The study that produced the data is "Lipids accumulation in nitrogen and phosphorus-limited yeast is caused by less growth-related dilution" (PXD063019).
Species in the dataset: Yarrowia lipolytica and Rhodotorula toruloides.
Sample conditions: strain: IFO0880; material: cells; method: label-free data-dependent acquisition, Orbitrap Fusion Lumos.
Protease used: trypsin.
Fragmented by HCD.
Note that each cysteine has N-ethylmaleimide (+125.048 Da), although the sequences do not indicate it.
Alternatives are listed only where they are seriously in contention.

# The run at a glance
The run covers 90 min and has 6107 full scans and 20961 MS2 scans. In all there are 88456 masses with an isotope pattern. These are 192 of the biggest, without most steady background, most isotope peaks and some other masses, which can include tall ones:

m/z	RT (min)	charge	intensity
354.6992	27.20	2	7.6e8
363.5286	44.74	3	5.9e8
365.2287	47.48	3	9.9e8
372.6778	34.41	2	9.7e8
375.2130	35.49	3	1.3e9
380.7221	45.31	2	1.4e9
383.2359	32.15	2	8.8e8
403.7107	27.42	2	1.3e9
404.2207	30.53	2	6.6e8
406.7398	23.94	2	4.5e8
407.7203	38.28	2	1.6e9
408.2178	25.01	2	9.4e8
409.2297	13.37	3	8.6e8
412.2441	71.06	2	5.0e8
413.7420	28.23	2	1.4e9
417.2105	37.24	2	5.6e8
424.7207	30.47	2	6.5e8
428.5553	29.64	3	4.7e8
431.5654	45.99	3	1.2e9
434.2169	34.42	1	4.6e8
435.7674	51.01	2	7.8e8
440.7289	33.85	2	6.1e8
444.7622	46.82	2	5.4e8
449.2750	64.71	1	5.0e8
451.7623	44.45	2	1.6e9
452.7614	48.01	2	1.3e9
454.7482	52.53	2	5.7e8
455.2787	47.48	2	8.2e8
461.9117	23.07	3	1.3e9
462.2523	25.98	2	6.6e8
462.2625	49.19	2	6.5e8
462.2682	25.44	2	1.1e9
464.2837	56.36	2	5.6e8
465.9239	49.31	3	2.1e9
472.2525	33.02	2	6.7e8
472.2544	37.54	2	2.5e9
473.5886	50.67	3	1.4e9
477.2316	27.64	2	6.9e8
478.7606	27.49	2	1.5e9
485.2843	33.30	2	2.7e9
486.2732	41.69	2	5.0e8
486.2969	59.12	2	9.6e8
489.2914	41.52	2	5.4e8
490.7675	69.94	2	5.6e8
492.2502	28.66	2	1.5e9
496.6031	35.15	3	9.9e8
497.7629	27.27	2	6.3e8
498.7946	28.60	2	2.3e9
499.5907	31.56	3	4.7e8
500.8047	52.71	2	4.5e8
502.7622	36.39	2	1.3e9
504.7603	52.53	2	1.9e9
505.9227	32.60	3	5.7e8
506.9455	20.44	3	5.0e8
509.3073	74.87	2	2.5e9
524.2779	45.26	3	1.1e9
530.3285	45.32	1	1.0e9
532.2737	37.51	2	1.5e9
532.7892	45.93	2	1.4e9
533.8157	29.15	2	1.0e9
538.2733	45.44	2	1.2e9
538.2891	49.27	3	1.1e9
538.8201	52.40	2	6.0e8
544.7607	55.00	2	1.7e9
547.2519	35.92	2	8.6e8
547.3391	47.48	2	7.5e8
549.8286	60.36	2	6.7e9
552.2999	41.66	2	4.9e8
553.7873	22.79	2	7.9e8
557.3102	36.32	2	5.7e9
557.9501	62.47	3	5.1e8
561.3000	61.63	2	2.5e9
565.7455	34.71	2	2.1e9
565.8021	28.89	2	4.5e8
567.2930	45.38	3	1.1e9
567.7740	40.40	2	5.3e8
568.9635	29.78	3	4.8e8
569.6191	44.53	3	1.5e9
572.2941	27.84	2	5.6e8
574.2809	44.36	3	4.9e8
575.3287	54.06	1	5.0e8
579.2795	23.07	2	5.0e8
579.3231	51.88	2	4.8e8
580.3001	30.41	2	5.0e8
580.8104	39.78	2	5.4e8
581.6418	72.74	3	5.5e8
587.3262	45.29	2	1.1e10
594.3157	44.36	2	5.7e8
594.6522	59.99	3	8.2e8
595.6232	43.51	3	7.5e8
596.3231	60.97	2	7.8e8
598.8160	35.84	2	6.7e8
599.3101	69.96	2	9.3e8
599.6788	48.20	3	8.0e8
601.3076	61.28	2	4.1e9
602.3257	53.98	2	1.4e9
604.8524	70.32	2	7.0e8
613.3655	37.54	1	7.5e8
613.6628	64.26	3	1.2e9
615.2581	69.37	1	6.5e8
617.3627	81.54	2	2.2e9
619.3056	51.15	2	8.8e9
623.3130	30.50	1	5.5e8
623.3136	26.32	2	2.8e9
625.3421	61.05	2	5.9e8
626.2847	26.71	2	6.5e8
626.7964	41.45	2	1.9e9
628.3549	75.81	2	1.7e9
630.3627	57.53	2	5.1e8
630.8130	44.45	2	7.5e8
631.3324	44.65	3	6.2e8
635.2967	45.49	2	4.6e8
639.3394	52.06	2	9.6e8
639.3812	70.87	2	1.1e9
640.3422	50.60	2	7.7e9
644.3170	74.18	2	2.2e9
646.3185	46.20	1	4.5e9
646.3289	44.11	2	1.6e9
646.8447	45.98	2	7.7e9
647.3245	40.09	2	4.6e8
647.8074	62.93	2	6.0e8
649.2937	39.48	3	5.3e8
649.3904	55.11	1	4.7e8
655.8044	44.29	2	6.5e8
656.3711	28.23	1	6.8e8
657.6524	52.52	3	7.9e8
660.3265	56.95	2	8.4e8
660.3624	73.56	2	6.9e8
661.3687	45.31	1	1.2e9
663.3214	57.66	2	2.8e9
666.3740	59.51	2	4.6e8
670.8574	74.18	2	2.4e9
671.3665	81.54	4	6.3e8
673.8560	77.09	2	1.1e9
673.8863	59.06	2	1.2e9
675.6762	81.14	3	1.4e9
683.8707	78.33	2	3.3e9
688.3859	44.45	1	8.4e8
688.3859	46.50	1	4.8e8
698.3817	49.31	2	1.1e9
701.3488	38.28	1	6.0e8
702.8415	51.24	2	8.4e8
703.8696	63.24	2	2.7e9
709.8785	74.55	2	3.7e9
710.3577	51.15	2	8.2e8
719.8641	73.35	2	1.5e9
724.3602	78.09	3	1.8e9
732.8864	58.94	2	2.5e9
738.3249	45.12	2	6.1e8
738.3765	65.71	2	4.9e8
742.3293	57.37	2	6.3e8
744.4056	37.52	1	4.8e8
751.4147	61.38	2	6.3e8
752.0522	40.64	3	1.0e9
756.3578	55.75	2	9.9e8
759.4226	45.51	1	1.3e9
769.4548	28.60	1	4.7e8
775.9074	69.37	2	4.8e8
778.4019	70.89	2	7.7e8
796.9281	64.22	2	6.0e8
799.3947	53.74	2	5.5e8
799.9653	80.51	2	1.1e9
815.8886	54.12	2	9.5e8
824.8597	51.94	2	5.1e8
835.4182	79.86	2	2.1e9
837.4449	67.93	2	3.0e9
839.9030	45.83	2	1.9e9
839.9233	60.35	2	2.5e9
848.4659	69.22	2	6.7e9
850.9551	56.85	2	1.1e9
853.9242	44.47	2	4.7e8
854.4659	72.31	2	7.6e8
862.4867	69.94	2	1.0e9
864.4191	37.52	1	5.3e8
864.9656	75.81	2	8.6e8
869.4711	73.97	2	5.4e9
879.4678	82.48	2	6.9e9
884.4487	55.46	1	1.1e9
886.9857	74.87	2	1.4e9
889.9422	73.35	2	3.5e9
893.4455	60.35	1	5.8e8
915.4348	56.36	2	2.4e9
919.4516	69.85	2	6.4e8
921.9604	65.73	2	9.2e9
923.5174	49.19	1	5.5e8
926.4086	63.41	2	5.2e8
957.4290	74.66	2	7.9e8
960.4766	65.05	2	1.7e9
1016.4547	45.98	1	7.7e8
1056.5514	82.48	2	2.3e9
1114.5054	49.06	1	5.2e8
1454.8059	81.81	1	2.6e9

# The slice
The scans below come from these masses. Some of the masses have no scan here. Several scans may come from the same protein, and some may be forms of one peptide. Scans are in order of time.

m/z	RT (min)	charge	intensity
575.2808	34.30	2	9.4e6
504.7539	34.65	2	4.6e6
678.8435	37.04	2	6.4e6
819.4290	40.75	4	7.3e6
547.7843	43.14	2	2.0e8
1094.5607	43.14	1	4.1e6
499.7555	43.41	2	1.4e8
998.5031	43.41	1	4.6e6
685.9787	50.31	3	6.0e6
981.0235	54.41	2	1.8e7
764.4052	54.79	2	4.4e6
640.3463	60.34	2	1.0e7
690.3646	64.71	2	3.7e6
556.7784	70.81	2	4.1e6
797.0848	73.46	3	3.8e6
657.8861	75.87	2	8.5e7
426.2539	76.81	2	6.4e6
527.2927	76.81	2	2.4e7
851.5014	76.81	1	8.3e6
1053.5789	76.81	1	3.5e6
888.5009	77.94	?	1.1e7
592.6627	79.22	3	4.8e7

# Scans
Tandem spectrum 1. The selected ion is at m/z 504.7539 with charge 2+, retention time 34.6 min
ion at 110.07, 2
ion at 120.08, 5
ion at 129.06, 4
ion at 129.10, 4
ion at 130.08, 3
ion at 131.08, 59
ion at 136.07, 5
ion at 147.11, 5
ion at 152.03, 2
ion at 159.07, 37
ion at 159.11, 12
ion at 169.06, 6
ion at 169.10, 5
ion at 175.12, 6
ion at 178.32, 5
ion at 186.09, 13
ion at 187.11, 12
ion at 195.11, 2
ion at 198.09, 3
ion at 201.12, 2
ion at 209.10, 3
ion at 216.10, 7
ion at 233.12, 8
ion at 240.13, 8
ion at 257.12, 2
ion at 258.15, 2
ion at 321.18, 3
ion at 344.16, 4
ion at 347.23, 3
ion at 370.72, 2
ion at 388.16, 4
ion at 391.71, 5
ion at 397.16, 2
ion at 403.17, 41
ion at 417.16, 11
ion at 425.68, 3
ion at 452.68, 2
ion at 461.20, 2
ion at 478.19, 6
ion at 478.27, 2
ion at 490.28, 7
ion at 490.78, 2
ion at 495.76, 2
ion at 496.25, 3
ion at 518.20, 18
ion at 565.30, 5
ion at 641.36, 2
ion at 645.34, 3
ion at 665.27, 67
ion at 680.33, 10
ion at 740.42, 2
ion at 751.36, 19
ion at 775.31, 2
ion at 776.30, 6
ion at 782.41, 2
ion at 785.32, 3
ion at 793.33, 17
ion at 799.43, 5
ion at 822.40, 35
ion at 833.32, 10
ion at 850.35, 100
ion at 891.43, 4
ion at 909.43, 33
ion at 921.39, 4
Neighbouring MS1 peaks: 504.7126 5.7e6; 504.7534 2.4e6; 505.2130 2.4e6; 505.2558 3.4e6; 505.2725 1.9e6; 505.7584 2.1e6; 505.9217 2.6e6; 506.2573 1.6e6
Assignments: 822.40 (y8), 909.43 (y9), 751.36 (y7), 159.11 (a2), 187.11 (b2), 680.33 (y6), 240.13 (b3-H2O), 147.11 (y1), 169.10 (b2-H2O), 565.30 (y5), 891.43 (y9-H2O), 130.08 (y1-NH3), 347.23 (y3), 478.27 (y4), 495.76 (parent-H2O 2+), 258.15 (b3)
Candidate peptides:
1. VSAADSMSLK	0.99

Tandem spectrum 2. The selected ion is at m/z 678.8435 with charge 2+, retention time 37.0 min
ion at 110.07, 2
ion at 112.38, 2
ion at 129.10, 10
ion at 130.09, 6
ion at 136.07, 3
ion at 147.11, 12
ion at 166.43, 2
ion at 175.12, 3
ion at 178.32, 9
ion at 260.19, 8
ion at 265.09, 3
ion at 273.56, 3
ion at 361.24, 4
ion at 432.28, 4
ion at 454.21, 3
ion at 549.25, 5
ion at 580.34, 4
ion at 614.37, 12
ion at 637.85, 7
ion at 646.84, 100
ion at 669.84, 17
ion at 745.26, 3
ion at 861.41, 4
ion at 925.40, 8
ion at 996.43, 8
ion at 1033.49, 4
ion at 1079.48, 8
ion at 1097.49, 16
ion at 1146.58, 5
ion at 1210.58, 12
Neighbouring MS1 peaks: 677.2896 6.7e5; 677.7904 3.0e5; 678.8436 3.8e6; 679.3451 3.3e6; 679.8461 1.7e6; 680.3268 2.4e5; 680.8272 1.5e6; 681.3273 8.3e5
Assignments: 646.84 (parent-CH4SO 2+), 669.84 (parent-H2O 2+), 1097.49 (b9), 147.11 (y1), 1210.58 (b10), 129.10 (y1-H2O), 1079.48 (b9-H2O), 996.43 (b8), 925.40 (b7), 260.19 (y2), 130.09 (y1-NH3), 1146.58 (b10-CH4SO), 549.25 (b9 2+), 432.28 (y4), 1033.49 (b9-CH4SO), 861.41 (b7-CH4SO), 361.24 (y3), 454.21 (b7-H2O 2+), 136.07 (imm Y)
Candidate peptides:
1. REM(ox)YLSEATLK	0.90

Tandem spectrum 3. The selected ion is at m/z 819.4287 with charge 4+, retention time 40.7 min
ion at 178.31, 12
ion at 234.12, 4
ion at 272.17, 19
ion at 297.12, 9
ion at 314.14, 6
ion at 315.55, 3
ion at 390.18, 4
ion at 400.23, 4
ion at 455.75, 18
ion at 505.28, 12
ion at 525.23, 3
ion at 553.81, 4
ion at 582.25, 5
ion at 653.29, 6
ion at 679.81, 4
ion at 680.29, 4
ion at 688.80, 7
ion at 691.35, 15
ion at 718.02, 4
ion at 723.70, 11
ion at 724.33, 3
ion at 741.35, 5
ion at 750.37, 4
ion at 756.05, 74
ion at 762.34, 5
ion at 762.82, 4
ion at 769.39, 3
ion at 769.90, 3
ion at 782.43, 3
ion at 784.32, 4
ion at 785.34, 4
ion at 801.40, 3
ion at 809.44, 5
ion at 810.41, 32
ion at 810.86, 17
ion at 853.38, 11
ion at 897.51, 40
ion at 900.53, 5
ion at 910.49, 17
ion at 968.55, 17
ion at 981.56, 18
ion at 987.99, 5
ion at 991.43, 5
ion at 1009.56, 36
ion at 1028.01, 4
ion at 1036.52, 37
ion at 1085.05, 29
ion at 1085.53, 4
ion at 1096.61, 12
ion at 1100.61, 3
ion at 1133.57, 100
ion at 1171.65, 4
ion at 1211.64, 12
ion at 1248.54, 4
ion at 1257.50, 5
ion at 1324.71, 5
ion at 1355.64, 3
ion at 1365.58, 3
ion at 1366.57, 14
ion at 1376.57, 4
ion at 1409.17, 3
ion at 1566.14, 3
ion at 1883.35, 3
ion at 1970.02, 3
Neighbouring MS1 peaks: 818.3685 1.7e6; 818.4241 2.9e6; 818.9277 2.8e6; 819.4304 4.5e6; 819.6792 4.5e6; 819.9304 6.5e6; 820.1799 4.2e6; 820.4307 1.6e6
Assignments: 1133.57 (y21 2+), 756.05 (y21 3+), 1036.52 (y19 2+), 1009.56 (b9), 1085.05 (y20 2+), 981.56 (a9), 455.75 (b8 2+), 910.49 (b8), 691.35 (y19 3+), 505.28 (b9 2+), 723.70 (y20 3+), 314.14 (internal-QGQ), 809.44 (y7), 987.99 (y18 2+), 553.81 (b10 2+), 1028.01 (y19-NH3 2+), 782.43 (b7)
Candidate peptides:
1. LVRPGMQQVPPPPSQQQAQGQNVQHGLAQR	0.60

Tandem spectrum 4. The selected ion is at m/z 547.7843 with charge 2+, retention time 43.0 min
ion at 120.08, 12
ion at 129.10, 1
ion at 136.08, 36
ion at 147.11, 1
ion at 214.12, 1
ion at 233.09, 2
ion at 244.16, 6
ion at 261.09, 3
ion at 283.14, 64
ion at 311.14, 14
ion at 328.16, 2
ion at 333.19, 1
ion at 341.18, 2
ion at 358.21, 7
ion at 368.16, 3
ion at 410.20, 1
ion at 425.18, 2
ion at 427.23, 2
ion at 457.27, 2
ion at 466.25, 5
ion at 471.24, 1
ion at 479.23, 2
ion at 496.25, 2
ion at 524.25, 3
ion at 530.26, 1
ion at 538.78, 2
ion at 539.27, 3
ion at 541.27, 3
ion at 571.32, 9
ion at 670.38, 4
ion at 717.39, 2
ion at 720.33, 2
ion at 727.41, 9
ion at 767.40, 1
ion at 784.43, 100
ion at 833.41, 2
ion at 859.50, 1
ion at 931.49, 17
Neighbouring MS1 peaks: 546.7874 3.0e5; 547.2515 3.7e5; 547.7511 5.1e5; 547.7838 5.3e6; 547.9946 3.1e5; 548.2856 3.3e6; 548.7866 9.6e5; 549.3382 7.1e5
Assignments: 784.43 (y8), 283.14 (a2), 136.08 (imm Y), 931.49 (y9), 311.14 (b2), 120.08 (imm F), 727.41 (y7), 571.32 (y5), 358.21 (y3), 244.16 (y2), 466.25 (y9 2+), 670.38 (y6), 368.16 (b3), 539.27 (parent-NH3 2+), 524.25 (b5), 496.25 (a5), 457.27 (y4), 427.23 (internal-VNVN), 328.16 (internal-NVN), 720.33 (b7-NH3), 538.78 (parent-H2O 2+), 425.18 (b4), 341.18 (y3-NH3), 147.11 (y1), 129.10 (y1-H2O), 214.12 (internal-VN), 767.40 (y8-NH3)
Candidate peptides:
1. YFGGVNVNPK	0.99

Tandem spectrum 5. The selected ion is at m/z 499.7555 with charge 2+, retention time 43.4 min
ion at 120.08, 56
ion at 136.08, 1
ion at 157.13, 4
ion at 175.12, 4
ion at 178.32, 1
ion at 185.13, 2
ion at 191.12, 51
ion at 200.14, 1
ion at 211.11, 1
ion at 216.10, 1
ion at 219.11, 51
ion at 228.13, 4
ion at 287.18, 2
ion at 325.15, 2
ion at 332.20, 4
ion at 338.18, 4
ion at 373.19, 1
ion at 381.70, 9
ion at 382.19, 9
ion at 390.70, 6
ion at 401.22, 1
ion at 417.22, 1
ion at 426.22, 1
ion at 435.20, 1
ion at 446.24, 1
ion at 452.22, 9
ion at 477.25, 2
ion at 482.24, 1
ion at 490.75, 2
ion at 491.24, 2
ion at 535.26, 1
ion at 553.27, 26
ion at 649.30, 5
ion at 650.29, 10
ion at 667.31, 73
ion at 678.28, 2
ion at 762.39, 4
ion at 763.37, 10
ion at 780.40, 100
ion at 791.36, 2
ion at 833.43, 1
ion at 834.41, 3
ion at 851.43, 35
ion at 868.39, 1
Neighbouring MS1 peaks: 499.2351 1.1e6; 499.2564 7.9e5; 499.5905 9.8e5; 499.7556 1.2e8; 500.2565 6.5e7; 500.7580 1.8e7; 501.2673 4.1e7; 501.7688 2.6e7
Assignments: 780.40 (y6), 667.31 (y5), 120.08 (imm F), 191.12 (a2), 219.11 (b2), 851.43 (y7), 553.27 (y4), 650.29 (y5-NH3), 763.37 (y6-NH3), 381.70 (y6-H2O 2+), 382.19 (y6-NH3 2+), 452.22 (y3), 390.70 (y6 2+), 649.30 (y5-H2O), 228.13 (internal-LN), 157.13 (internal-AL-CO), 332.20 (b3), 175.12 (y1), 338.18 (y2), 762.39 (y6-H2O), 834.41 (y7-NH3), 491.24 (parent-NH3 2+), 325.15 (y5-H2O 2+), 490.75 (parent-H2O 2+), 185.13 (internal-AL), 136.08 (imm Y), 446.24 (b4), 833.43 (y7-H2O), 535.26 (y4-H2O), 417.22 (y7-H2O 2+), 216.10 (internal-NT), 200.14 (internal-LN-CO), 426.22 (y7 2+), 435.20 (y3-NH3)
Candidate peptides:
1. FALNTNYR	0.99

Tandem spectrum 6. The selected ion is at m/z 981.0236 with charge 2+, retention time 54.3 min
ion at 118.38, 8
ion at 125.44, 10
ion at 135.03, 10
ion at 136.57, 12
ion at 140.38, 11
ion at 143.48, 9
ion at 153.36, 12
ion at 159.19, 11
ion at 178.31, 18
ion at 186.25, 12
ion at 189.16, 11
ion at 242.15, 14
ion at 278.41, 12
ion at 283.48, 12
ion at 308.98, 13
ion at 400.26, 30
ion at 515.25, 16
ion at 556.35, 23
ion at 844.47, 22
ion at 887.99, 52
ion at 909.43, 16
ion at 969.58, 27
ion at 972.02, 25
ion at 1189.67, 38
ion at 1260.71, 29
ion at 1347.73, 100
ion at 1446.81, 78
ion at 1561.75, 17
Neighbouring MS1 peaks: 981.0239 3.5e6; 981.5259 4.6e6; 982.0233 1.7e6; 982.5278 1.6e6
Assignments: nothing assigned
Candidate peptides: none found

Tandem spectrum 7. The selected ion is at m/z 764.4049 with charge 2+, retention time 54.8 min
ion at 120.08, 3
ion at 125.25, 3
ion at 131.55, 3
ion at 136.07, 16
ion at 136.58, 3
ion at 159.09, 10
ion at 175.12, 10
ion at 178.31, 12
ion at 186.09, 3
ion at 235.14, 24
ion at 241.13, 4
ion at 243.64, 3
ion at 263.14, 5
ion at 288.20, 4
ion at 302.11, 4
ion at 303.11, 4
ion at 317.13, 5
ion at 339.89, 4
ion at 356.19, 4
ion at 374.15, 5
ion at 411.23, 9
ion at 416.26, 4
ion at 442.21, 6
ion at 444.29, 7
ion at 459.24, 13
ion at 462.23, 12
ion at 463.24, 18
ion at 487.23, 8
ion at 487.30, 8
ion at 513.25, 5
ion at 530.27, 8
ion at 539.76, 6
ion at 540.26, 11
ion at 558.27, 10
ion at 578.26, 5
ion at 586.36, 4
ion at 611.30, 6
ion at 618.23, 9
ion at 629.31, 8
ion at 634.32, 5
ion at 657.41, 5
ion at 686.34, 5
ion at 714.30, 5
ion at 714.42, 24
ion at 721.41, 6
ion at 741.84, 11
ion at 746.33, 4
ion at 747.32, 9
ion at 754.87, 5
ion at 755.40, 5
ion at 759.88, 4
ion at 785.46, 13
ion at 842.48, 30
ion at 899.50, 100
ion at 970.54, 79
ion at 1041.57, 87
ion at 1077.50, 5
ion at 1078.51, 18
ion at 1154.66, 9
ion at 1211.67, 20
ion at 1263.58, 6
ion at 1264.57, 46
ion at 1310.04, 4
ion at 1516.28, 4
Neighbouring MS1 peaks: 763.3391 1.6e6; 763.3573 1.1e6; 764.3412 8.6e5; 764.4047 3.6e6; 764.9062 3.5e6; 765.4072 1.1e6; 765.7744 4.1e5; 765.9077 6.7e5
Assignments: 899.50 (y10), 1041.57 (y12), 970.54 (y11), 842.48 (y9), 714.42 (y7), 1211.67 (y14), 785.46 (y8), 459.24 (a6), 540.26 (b7-H2O), 558.27 (b7), 175.12 (y1), 1154.66 (y13), 487.23 (b6), 487.30 (y4), 530.27 (a7), 629.31 (b8), 611.30 (b8-H2O), 755.40 (parent-H2O 2+), 686.34 (b9), 374.15 (b5), 657.41 (y6), 317.13 (b4), 586.36 (y5), 416.26 (y3), 186.09 (b3)
Candidate peptides:
1. GGAMGLAAGGAGAVALQR	0.99

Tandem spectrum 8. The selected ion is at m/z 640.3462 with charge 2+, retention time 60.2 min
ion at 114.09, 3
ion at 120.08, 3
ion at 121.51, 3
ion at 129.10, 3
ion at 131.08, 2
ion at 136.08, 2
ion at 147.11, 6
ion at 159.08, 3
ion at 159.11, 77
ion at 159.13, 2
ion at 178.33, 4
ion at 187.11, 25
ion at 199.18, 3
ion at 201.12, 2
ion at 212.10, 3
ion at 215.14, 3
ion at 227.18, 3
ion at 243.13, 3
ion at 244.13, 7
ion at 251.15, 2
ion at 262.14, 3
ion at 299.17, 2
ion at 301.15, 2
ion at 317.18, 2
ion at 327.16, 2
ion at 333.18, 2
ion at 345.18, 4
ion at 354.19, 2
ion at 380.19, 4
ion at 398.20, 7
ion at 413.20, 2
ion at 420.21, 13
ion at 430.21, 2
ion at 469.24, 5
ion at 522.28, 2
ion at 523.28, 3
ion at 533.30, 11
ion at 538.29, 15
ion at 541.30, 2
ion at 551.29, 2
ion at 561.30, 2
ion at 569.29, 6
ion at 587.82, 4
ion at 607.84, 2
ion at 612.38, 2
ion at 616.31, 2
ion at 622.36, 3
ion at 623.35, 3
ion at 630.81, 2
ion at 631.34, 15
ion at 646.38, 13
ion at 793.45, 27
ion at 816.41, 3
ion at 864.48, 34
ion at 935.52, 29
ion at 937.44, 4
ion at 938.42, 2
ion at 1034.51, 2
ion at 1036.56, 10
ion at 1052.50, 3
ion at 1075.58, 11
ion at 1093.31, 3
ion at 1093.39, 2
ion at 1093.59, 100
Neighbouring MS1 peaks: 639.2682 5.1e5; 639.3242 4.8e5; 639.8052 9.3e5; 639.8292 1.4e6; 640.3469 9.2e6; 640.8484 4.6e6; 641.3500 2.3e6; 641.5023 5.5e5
Assignments: 1093.59 (y11), 159.11 (a2), 864.48 (y8), 935.52 (y9), 793.45 (y7), 187.11 (b2), 631.34 (parent-H2O 2+), 538.29 (y11-H2O 2+), 420.21 (y4), 646.38 (y6), 1075.58 (y11-H2O), 533.30 (y5), 1036.56 (y10), 398.20 (b5-H2O), 244.13 (b3), 147.11 (y1), 469.24 (b6-H2O), 345.18 (b4), 587.82 (y12-H2O 2+), 120.08 (imm F), 199.18 (internal-II-CO), 129.10 (y1-H2O), 159.08 (internal-GT), 262.14 (y2), 227.18 (internal-II), 616.31 (b7-H2O), 317.18 (a4), 327.16 (b4-H2O), 333.18 (y3), 201.12 (internal-IS), 301.15 (internal-GTAA), 131.08 (internal-GT-CO)
Candidate peptides:
1. SVGTAAFIISADK	0.99

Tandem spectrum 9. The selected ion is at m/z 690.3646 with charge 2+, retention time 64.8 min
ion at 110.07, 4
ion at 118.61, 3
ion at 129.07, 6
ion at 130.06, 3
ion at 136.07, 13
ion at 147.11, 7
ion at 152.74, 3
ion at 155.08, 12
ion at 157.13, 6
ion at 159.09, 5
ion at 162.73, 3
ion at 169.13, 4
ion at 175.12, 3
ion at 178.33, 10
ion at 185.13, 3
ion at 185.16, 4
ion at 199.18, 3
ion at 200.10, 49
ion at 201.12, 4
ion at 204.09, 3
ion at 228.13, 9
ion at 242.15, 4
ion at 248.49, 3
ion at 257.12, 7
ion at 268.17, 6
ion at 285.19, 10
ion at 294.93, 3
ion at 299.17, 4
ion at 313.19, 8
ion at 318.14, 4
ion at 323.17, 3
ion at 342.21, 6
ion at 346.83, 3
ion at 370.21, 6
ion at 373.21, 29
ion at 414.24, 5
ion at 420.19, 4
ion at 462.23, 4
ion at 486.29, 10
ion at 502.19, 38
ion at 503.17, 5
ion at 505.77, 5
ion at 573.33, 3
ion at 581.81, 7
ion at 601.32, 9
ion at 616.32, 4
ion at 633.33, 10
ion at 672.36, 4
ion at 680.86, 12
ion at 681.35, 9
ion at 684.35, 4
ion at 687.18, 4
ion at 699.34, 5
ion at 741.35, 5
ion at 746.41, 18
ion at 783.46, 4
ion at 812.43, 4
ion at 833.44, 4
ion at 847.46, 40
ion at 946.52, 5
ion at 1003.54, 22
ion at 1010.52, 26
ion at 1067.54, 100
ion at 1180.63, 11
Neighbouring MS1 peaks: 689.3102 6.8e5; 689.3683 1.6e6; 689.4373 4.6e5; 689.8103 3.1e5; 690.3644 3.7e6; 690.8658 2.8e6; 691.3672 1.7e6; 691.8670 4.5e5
Assignments: 1067.54 (y9), 200.10 (b3), 847.46 (y7), 373.21 (y3), 1010.52 (y8), 1003.54 (y9-CH4SO), 746.41 (y6), 136.07 (imm Y), 1180.63 (y10), 486.29 (y4), 285.19 (a4), 633.33 (y5), 681.35 (parent-H2O 2+), 313.19 (b4), 147.11 (y1), 581.81 (y10-H2O 2+), 129.07 (b2), 342.21 (a5), 157.13 (internal-AL-CO), 370.21 (b5), 505.77 (y8 2+), 946.52 (y8-CH4SO), 783.46 (y7-CH4SO), 242.15 (internal-ALG), 616.32 (b7-H2O), 185.13 (internal-AL)
Candidate peptides:
1. GAALGYTLM(ox)LPEK	0.99

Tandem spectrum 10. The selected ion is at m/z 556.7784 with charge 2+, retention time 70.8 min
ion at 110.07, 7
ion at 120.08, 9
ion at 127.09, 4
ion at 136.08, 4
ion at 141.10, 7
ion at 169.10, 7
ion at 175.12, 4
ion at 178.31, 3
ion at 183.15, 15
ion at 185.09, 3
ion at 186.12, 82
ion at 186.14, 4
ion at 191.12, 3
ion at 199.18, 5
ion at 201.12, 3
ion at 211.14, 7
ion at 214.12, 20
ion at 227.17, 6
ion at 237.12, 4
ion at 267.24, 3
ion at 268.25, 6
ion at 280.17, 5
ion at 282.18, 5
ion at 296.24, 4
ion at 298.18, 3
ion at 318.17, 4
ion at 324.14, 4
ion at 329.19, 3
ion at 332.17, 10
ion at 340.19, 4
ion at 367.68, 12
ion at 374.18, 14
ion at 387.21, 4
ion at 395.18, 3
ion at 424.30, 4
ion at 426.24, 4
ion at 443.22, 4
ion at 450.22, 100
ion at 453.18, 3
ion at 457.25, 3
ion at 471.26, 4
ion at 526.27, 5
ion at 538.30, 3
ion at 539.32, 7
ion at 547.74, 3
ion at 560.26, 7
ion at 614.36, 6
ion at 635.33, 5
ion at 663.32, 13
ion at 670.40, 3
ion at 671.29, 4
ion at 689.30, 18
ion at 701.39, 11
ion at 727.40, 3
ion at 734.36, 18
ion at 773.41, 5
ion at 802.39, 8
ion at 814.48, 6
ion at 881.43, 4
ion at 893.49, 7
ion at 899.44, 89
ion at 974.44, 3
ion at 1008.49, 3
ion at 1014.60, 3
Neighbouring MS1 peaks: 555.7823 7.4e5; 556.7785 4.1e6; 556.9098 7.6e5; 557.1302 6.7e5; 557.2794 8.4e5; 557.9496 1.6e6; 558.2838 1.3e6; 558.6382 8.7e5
Assignments: 450.22 (y7 2+), 899.44 (y7), 186.12 (a2), 214.12 (b2), 734.36 (internal-PIEWHA), 689.30 (y5), 183.15 (internal-PI-CO), 374.18 (y3), 663.32 (internal-PIEWH), 120.08 (imm F), 802.39 (y6), 211.14 (internal-PI), 560.26 (y4), 110.07 (imm H), 526.27 (internal-PIEW), 324.14 (internal-WH), 237.12 (y2), 671.29 (y5-H2O), 340.19 (internal-PIE), 881.43 (y7-H2O), 395.18 (internal-WHA), 453.18 (internal-EWH)
Candidate peptides:
1. NVPIEWHAF	0.99

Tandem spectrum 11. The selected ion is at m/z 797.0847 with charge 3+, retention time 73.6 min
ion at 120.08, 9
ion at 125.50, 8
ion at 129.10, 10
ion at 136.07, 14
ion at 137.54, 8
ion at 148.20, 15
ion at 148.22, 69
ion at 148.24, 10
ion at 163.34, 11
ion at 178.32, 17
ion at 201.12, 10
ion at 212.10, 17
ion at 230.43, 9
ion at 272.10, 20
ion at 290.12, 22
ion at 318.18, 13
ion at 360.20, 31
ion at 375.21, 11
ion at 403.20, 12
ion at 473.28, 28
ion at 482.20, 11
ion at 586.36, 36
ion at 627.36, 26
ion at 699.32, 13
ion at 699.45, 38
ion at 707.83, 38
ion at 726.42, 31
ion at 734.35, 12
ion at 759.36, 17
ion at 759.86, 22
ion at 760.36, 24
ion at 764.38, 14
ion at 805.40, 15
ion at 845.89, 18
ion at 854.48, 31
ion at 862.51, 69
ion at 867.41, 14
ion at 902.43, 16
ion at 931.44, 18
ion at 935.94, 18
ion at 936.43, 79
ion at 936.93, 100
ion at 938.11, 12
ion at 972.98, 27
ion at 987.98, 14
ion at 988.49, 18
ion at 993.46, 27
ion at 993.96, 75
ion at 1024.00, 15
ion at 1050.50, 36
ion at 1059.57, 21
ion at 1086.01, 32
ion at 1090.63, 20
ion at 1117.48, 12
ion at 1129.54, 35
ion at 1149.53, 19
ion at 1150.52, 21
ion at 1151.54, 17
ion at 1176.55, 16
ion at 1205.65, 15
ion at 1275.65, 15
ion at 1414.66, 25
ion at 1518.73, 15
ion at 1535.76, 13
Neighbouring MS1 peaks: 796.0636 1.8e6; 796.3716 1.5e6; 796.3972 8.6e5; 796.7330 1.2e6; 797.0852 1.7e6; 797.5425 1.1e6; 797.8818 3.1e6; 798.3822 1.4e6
Assignments: 862.51 (y7), 699.45 (y6), 707.83 (b13 2+), 586.36 (y5), 360.20 (y3), 854.48 (b8), 726.42 (b7), 473.28 (y4), 627.36 (b6), 1414.66 (b13), 760.36 (y13-NH3 2+ iso1), 759.86 (y13-NH3 2+), 1090.63 (y9), 845.89 (b15 2+), 902.43 (b16 2+), 1518.73 (y13-NH3), 1205.65 (y10), 764.38 (b14 2+), 987.98 (y17-NH3 2+), 136.07 (imm Y), 1535.76 (y13), 699.32 (b13-NH3 2+)
Candidate peptides:
1. RLAGTQVQSNEDDIYLLLANR	0.99

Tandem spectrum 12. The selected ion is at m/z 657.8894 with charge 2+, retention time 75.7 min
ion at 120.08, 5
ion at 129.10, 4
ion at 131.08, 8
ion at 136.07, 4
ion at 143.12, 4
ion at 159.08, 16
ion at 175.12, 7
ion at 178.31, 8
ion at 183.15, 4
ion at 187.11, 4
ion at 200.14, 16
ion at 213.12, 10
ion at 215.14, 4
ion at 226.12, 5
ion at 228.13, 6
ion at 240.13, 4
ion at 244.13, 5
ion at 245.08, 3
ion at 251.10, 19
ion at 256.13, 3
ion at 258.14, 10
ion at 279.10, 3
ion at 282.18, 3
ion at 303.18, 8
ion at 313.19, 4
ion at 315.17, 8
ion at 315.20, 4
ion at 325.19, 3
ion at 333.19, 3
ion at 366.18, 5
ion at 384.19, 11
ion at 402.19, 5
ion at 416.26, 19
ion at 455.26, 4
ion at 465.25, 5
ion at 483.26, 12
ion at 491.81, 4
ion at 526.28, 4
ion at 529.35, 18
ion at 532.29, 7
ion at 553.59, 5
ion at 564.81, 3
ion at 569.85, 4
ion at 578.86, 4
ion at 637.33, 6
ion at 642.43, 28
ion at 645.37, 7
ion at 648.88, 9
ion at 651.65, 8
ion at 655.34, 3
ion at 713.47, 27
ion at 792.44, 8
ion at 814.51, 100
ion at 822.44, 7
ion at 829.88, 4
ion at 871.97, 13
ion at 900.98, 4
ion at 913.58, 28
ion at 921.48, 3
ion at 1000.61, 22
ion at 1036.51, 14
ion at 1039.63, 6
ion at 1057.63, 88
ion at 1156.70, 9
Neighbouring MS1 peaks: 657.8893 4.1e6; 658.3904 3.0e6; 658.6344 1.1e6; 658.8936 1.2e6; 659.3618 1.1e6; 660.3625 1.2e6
Assignments: 814.51 (y7), 1057.63 (y10), 642.43 (y5), 913.58 (y8), 713.47 (y6), 1000.61 (y9), 416.26 (y3), 529.35 (y4), 159.08 (b2), 483.26 (b6-H2O), 384.19 (b5-H2O), 258.14 (b3), 648.88 (parent-H2O 2+), 1156.70 (y11), 303.18 (y2), 131.08 (a2), 315.17 (b4), 175.12 (y1), 228.13 (internal-AVG), 1039.63 (y10-H2O), 402.19 (b5), 226.12 (internal-VGS-H2O), 244.13 (internal-VGS), 569.85 (y11-H2O 2+), 240.13 (b3-H2O), 578.86 (y11 2+), 187.11 (internal-SV), 491.81 (y9-H2O 2+), 655.34 (b8-H2O)
Candidate peptides:
1. SAVGSVTALILQR	0.99

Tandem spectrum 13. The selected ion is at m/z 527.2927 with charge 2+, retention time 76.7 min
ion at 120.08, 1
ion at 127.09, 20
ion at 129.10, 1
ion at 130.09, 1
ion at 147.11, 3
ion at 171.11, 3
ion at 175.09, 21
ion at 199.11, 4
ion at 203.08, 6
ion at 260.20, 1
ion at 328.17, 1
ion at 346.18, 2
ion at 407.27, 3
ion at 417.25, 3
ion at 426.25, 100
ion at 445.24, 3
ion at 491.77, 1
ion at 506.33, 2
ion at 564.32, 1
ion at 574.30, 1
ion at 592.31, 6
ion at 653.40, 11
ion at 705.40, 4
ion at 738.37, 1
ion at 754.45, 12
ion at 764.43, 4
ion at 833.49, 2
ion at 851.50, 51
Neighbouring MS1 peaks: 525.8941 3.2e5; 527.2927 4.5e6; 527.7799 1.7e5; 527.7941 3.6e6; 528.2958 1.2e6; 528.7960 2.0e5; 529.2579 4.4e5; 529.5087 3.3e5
Assignments: 426.25 (y7 2+), 851.50 (y7), 175.09 (a2), 754.45 (y6), 653.40 (y5), 203.08 (b2), 592.31 (internal-PTFVF), 199.11 (internal-PT), 705.40 (internal-PTFVFI), 171.11 (internal-PT-CO), 147.11 (y1), 407.27 (y3), 417.25 (y7-H2O 2+), 445.24 (internal-PTFV), 833.49 (y7-H2O), 506.33 (y4), 346.18 (internal-PTF), 491.77 (y8 2+), 129.10 (y1-H2O), 328.17 (internal-PTF-H2O), 120.08 (imm F), 260.20 (y2), 130.09 (y1-NH3)
Candidate peptides:
1. AMPTFVFIK	0.98

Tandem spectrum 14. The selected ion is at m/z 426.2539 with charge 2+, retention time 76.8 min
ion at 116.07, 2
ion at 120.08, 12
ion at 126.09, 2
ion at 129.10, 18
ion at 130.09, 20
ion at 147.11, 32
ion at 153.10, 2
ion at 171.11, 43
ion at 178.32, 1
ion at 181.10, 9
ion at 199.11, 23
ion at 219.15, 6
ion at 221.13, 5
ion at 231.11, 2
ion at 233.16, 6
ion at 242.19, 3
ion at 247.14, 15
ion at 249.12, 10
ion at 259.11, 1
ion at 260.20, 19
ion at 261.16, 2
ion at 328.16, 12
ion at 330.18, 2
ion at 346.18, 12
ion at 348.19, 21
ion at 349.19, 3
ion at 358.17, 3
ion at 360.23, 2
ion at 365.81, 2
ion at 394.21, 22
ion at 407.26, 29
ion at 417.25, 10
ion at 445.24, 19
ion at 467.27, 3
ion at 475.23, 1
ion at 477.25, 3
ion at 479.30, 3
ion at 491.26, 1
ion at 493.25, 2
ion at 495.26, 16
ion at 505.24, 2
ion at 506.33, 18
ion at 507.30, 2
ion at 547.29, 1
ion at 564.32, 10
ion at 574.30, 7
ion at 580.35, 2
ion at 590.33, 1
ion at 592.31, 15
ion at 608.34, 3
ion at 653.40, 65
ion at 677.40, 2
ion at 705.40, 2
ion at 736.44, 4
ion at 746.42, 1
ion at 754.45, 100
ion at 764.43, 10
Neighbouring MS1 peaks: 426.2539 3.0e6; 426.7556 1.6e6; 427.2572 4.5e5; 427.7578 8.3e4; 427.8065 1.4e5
Relative to scan 13, the neutral mass is about 202.08 Da lighter. The two peak together, so the shorter may have broken off the longer in the ion source. Recurring here: scan 13's y1, y2, y3, y4, y5 and y6.
Assignments: 754.45 (y6), 653.40 (y5), 171.11 (a2), 147.11 (y1), 407.26 (y3), 199.11 (b2), 394.21 (internal-FVF), 348.19 (internal-TFV), 130.09 (y1-NH3), 445.24 (b4), 260.20 (y2), 506.33 (y4), 129.10 (y1-H2O), 495.26 (internal-TFVF), 592.31 (b5), 247.14 (internal-FV), 120.08 (imm F), 346.18 (b3), 328.16 (b3-H2O), 249.12 (internal-TF), 417.25 (parent-H2O 2+), 564.32 (a5), 181.10 (b2-H2O), 574.30 (b5-H2O), 219.15 (internal-FV-CO), 233.16 (internal-FI-CO), 221.13 (internal-TF-CO), 736.44 (y6-H2O), 242.19 (y2-H2O), 507.30 (internal-FVFI), 677.40 (a6), 261.16 (internal-FI), 330.18 (internal-TFV-H2O), 231.11 (internal-TF-H2O), 705.40 (b6), 360.23 (internal-VFI)
Candidate peptides:
1. PTFVFIK	0.99

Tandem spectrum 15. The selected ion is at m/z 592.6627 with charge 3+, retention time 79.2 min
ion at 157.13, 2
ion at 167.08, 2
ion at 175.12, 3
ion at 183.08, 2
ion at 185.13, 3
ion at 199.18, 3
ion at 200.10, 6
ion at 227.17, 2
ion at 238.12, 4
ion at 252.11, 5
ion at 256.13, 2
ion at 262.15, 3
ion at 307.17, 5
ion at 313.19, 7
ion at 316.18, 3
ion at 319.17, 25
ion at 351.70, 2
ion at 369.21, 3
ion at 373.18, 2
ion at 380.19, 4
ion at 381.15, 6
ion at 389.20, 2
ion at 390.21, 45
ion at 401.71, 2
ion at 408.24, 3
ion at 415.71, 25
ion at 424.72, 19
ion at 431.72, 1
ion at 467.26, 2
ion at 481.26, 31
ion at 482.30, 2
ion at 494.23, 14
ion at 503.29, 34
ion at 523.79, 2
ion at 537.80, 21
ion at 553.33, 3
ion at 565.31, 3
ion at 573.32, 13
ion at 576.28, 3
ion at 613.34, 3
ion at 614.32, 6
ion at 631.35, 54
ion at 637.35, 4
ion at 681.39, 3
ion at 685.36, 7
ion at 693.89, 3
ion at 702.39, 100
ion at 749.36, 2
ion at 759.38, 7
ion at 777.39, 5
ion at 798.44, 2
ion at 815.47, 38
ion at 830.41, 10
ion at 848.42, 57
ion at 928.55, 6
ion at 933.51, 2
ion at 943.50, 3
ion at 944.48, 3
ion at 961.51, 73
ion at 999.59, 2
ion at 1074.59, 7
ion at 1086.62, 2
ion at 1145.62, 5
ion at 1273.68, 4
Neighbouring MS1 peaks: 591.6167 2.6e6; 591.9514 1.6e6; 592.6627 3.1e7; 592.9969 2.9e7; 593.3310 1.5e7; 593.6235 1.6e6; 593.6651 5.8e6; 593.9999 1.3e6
Assignments: 702.39 (y7), 961.51 (b9), 848.42 (b8), 631.35 (y6), 390.21 (y4), 815.47 (y8), 503.29 (y5), 481.26 (b9 2+), 319.17 (y3), 415.71 (b8-H2O 2+), 537.80 (b10 2+), 424.72 (b8 2+), 494.23 (b4), 573.32 (b11 2+), 830.41 (b8-H2O), 759.38 (b7-H2O), 1074.59 (b10), 685.36 (y7-NH3), 313.19 (internal-IAQ), 928.55 (y9), 200.10 (internal-AQ), 614.32 (y6-NH3), 381.15 (b3), 307.17 (y6-H2O 2+), 777.39 (b7), 1145.62 (b11), 252.11 (b2), 380.19 (b7-H2O 2+), 238.12 (internal-PSA-H2O), 1273.68 (b12), 637.35 (b12 2+), 262.15 (y2), 175.12 (y1), 693.89 (b13 2+), 185.13 (internal-AL), 369.21 (internal-PSAL), 613.34 (y6-H2O), 576.28 (b5-NH3), 944.48 (b9-NH3), 943.50 (b9-H2O), 553.33 (internal-PSALIA), 316.18 (y6 2+), 199.18 (internal-LI-CO), 408.24 (y8 2+), 351.70 (y7 2+), 798.44 (y8-NH3), 482.30 (internal-PSALI), 227.17 (internal-LI), 933.51 (a9), 256.13 (internal-PSA), 999.59 (y10), 157.13 (internal-AL-CO), 373.18 (y4-NH3), 389.20 (b7 2+), 1086.62 (y11)
Candidate peptides:
1. NHELVPSALIAQIAGSR	0.98

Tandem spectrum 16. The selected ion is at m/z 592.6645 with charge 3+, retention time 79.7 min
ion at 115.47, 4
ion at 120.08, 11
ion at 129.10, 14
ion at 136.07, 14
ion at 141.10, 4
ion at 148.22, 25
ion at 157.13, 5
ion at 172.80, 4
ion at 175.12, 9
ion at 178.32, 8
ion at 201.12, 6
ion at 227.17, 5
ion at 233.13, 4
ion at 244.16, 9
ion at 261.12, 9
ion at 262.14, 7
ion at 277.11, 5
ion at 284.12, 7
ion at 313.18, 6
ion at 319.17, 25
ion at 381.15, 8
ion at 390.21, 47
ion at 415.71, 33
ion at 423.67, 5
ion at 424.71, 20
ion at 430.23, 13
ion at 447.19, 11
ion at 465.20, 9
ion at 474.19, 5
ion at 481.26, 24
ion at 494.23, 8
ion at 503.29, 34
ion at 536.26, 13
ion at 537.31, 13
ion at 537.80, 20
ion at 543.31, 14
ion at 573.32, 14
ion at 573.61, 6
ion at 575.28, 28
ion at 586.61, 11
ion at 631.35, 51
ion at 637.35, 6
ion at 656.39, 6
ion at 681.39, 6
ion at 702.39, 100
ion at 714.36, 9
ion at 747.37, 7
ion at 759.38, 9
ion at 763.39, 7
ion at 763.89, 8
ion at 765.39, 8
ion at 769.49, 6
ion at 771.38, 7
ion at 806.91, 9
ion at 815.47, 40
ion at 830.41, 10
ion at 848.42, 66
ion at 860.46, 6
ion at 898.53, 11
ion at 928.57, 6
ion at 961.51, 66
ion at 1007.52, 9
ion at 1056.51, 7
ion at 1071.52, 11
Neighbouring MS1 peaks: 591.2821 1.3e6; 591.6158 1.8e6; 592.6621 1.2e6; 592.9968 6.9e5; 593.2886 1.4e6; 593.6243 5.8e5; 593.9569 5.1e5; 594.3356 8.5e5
Same precursor as scan 15. Shared peaks include scan 15's b12 2+, y1, y3, y4, y5, y6, y7 and y8.
Assignments: 702.39 (y7), 961.51 (b9), 848.42 (b8), 631.35 (y6), 390.21 (y4), 815.47 (y8), 503.29 (y5), 415.71 (b8-H2O 2+), 319.17 (y3), 481.26 (b9 2+), 537.80 (b10 2+), 424.71 (b8 2+), 573.32 (b11 2+), 830.41 (b8-H2O), 759.38 (b7-H2O), 175.12 (y1), 494.23 (b4), 381.15 (b3), 637.35 (b12 2+), 313.18 (internal-IAQ), 227.17 (internal-LI)
Candidate peptides:
1. NHELVPSALIAQIAGSR	0.99

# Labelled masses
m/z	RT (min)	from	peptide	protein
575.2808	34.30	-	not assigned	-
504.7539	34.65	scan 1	VSAADSMSLK	BY PROTMAP: gi|472586955|gb|EMS24454.1| ARID/BRIGHT DNA-binding domain containing protein [Rhodosporidium toruloides NP11] gi|647394861|emb|CDR36095.1| RHTO0S01e14158g1_1 [Rhodosporidium toruloides] (A0A0K3CJ18)
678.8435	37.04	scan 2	REM(ox)YLSEATLK	Protein mago nashi (A0A0K3CM30)
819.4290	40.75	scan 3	LVRPGMQQVPPPPSQQQAQGQNVQHGLAQR (uncertain)	Mitogen-activated protein kinase (A0A2T0A9Q7), if the peptide is right
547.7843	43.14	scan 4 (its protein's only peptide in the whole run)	YFGGVNVNPK	Large ribosomal subunit protein bL27m (A0A0K3C8M2) (rests on one peptide)
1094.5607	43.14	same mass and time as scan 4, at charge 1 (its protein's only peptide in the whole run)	YFGGVNVNPK	Large ribosomal subunit protein bL27m (A0A0K3C8M2) (rests on one peptide)
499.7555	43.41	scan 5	FALNTNYR	Protein mago nashi (A0A0K3CM30)
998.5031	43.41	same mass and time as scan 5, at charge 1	FALNTNYR	Protein mago nashi (A0A0K3CM30)
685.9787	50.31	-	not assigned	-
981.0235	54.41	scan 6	not assigned	-
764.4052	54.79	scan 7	GGAMGLAAGGAGAVALQR	BY PROTMAP: gi|342321546|gb|EGU13479.1| D-amino-acid oxidase [Rhodotorula glutinis ATCC 204091] (A0A0K3CHW6)
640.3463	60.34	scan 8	SVGTAAFIISADK	BY PROTMAP: gi|342321546|gb|EGU13479.1| D-amino-acid oxidase [Rhodotorula glutinis ATCC 204091] (A0A0K3CHW6)
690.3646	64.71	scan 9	GAALGYTLM(ox)LPEK	Thioredoxin (A0A511KGX9)
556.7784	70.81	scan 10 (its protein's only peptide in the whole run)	NVPIEWHAF	BY PROTMAP: gi|472582429|gb|EMS20115.1| neutral amino acid permease [Rhodosporidium toruloides NP11] gi|647402443|emb|CDR48697.1| RHTO0S19e02674g1_1 [Rhodosporidium toruloides] (A0A0K3CLH5) (rests on one peptide)
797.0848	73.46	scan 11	RLAGTQVQSNEDDIYLLLANR	BY PROTMAP: gi|472586955|gb|EMS24454.1| ARID/BRIGHT DNA-binding domain containing protein [Rhodosporidium toruloides NP11] gi|647394861|emb|CDR36095.1| RHTO0S01e14158g1_1 [Rhodosporidium toruloides] (A0A0K3CJ18)
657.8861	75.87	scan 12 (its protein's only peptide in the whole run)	SAVGSVTALILQR	BY PROTMAP: gi|342321075|gb|EGU13013.1| Proteophosphoglycan 5 [Rhodotorula glutinis ATCC 204091] (A0A0K3CBS0) (rests on one peptide)
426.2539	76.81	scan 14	PTFVFIK	Thioredoxin (A0A511KGX9)
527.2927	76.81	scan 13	AMPTFVFIK	Thioredoxin (A0A511KGX9)
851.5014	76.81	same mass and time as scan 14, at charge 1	PTFVFIK	Thioredoxin (A0A511KGX9)
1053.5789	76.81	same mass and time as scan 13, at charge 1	AMPTFVFIK	Thioredoxin (A0A511KGX9)
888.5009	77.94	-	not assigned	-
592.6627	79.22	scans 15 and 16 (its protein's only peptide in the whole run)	NHELVPSALIAQIAGSR	Non-structural maintenance of chromosomes element 1 homolog (A0A0K3C7C2) (rests on one peptide)

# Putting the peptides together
- Scans 1 and 11: 2 peptides of BY PROTMAP: gi|472586955|gb|EMS24454.1| ARID/BRIGHT DNA-binding domain containing protein [Rhodosporidium toruloides NP11] gi|647394861|emb|CDR36095.1| RHTO0S01e14158g1_1 [Rhodosporidium toruloides] (FGENESH: predicted gene_9.145, A0A0K3CJ18). These scans cover residues 769-778 and 949-969 of its 1095 residues.
- Scans 2 and 5: 2 peptides of Protein mago nashi (FGENESH: predicted gene_7.502, A0A0K3CM30). These scans cover residues 34-41 and 48-58 of its 147 residues.
- Scans 7 and 8: 2 peptides of BY PROTMAP: gi|342321546|gb|EGU13479.1| D-amino-acid oxidase [Rhodotorula glutinis ATCC 204091] (FGENESH: predicted gene_8.264, A0A0K3CHW6). These scans cover residues 549-566 and 586-598 of its 748 residues.
- Scans 9, 13 and 14: 3 peptides of Thioredoxin (Rt10032_c08g3645, A0A511KGX9). These scans cover residues 75-83 and 807-819 of its 961 residues.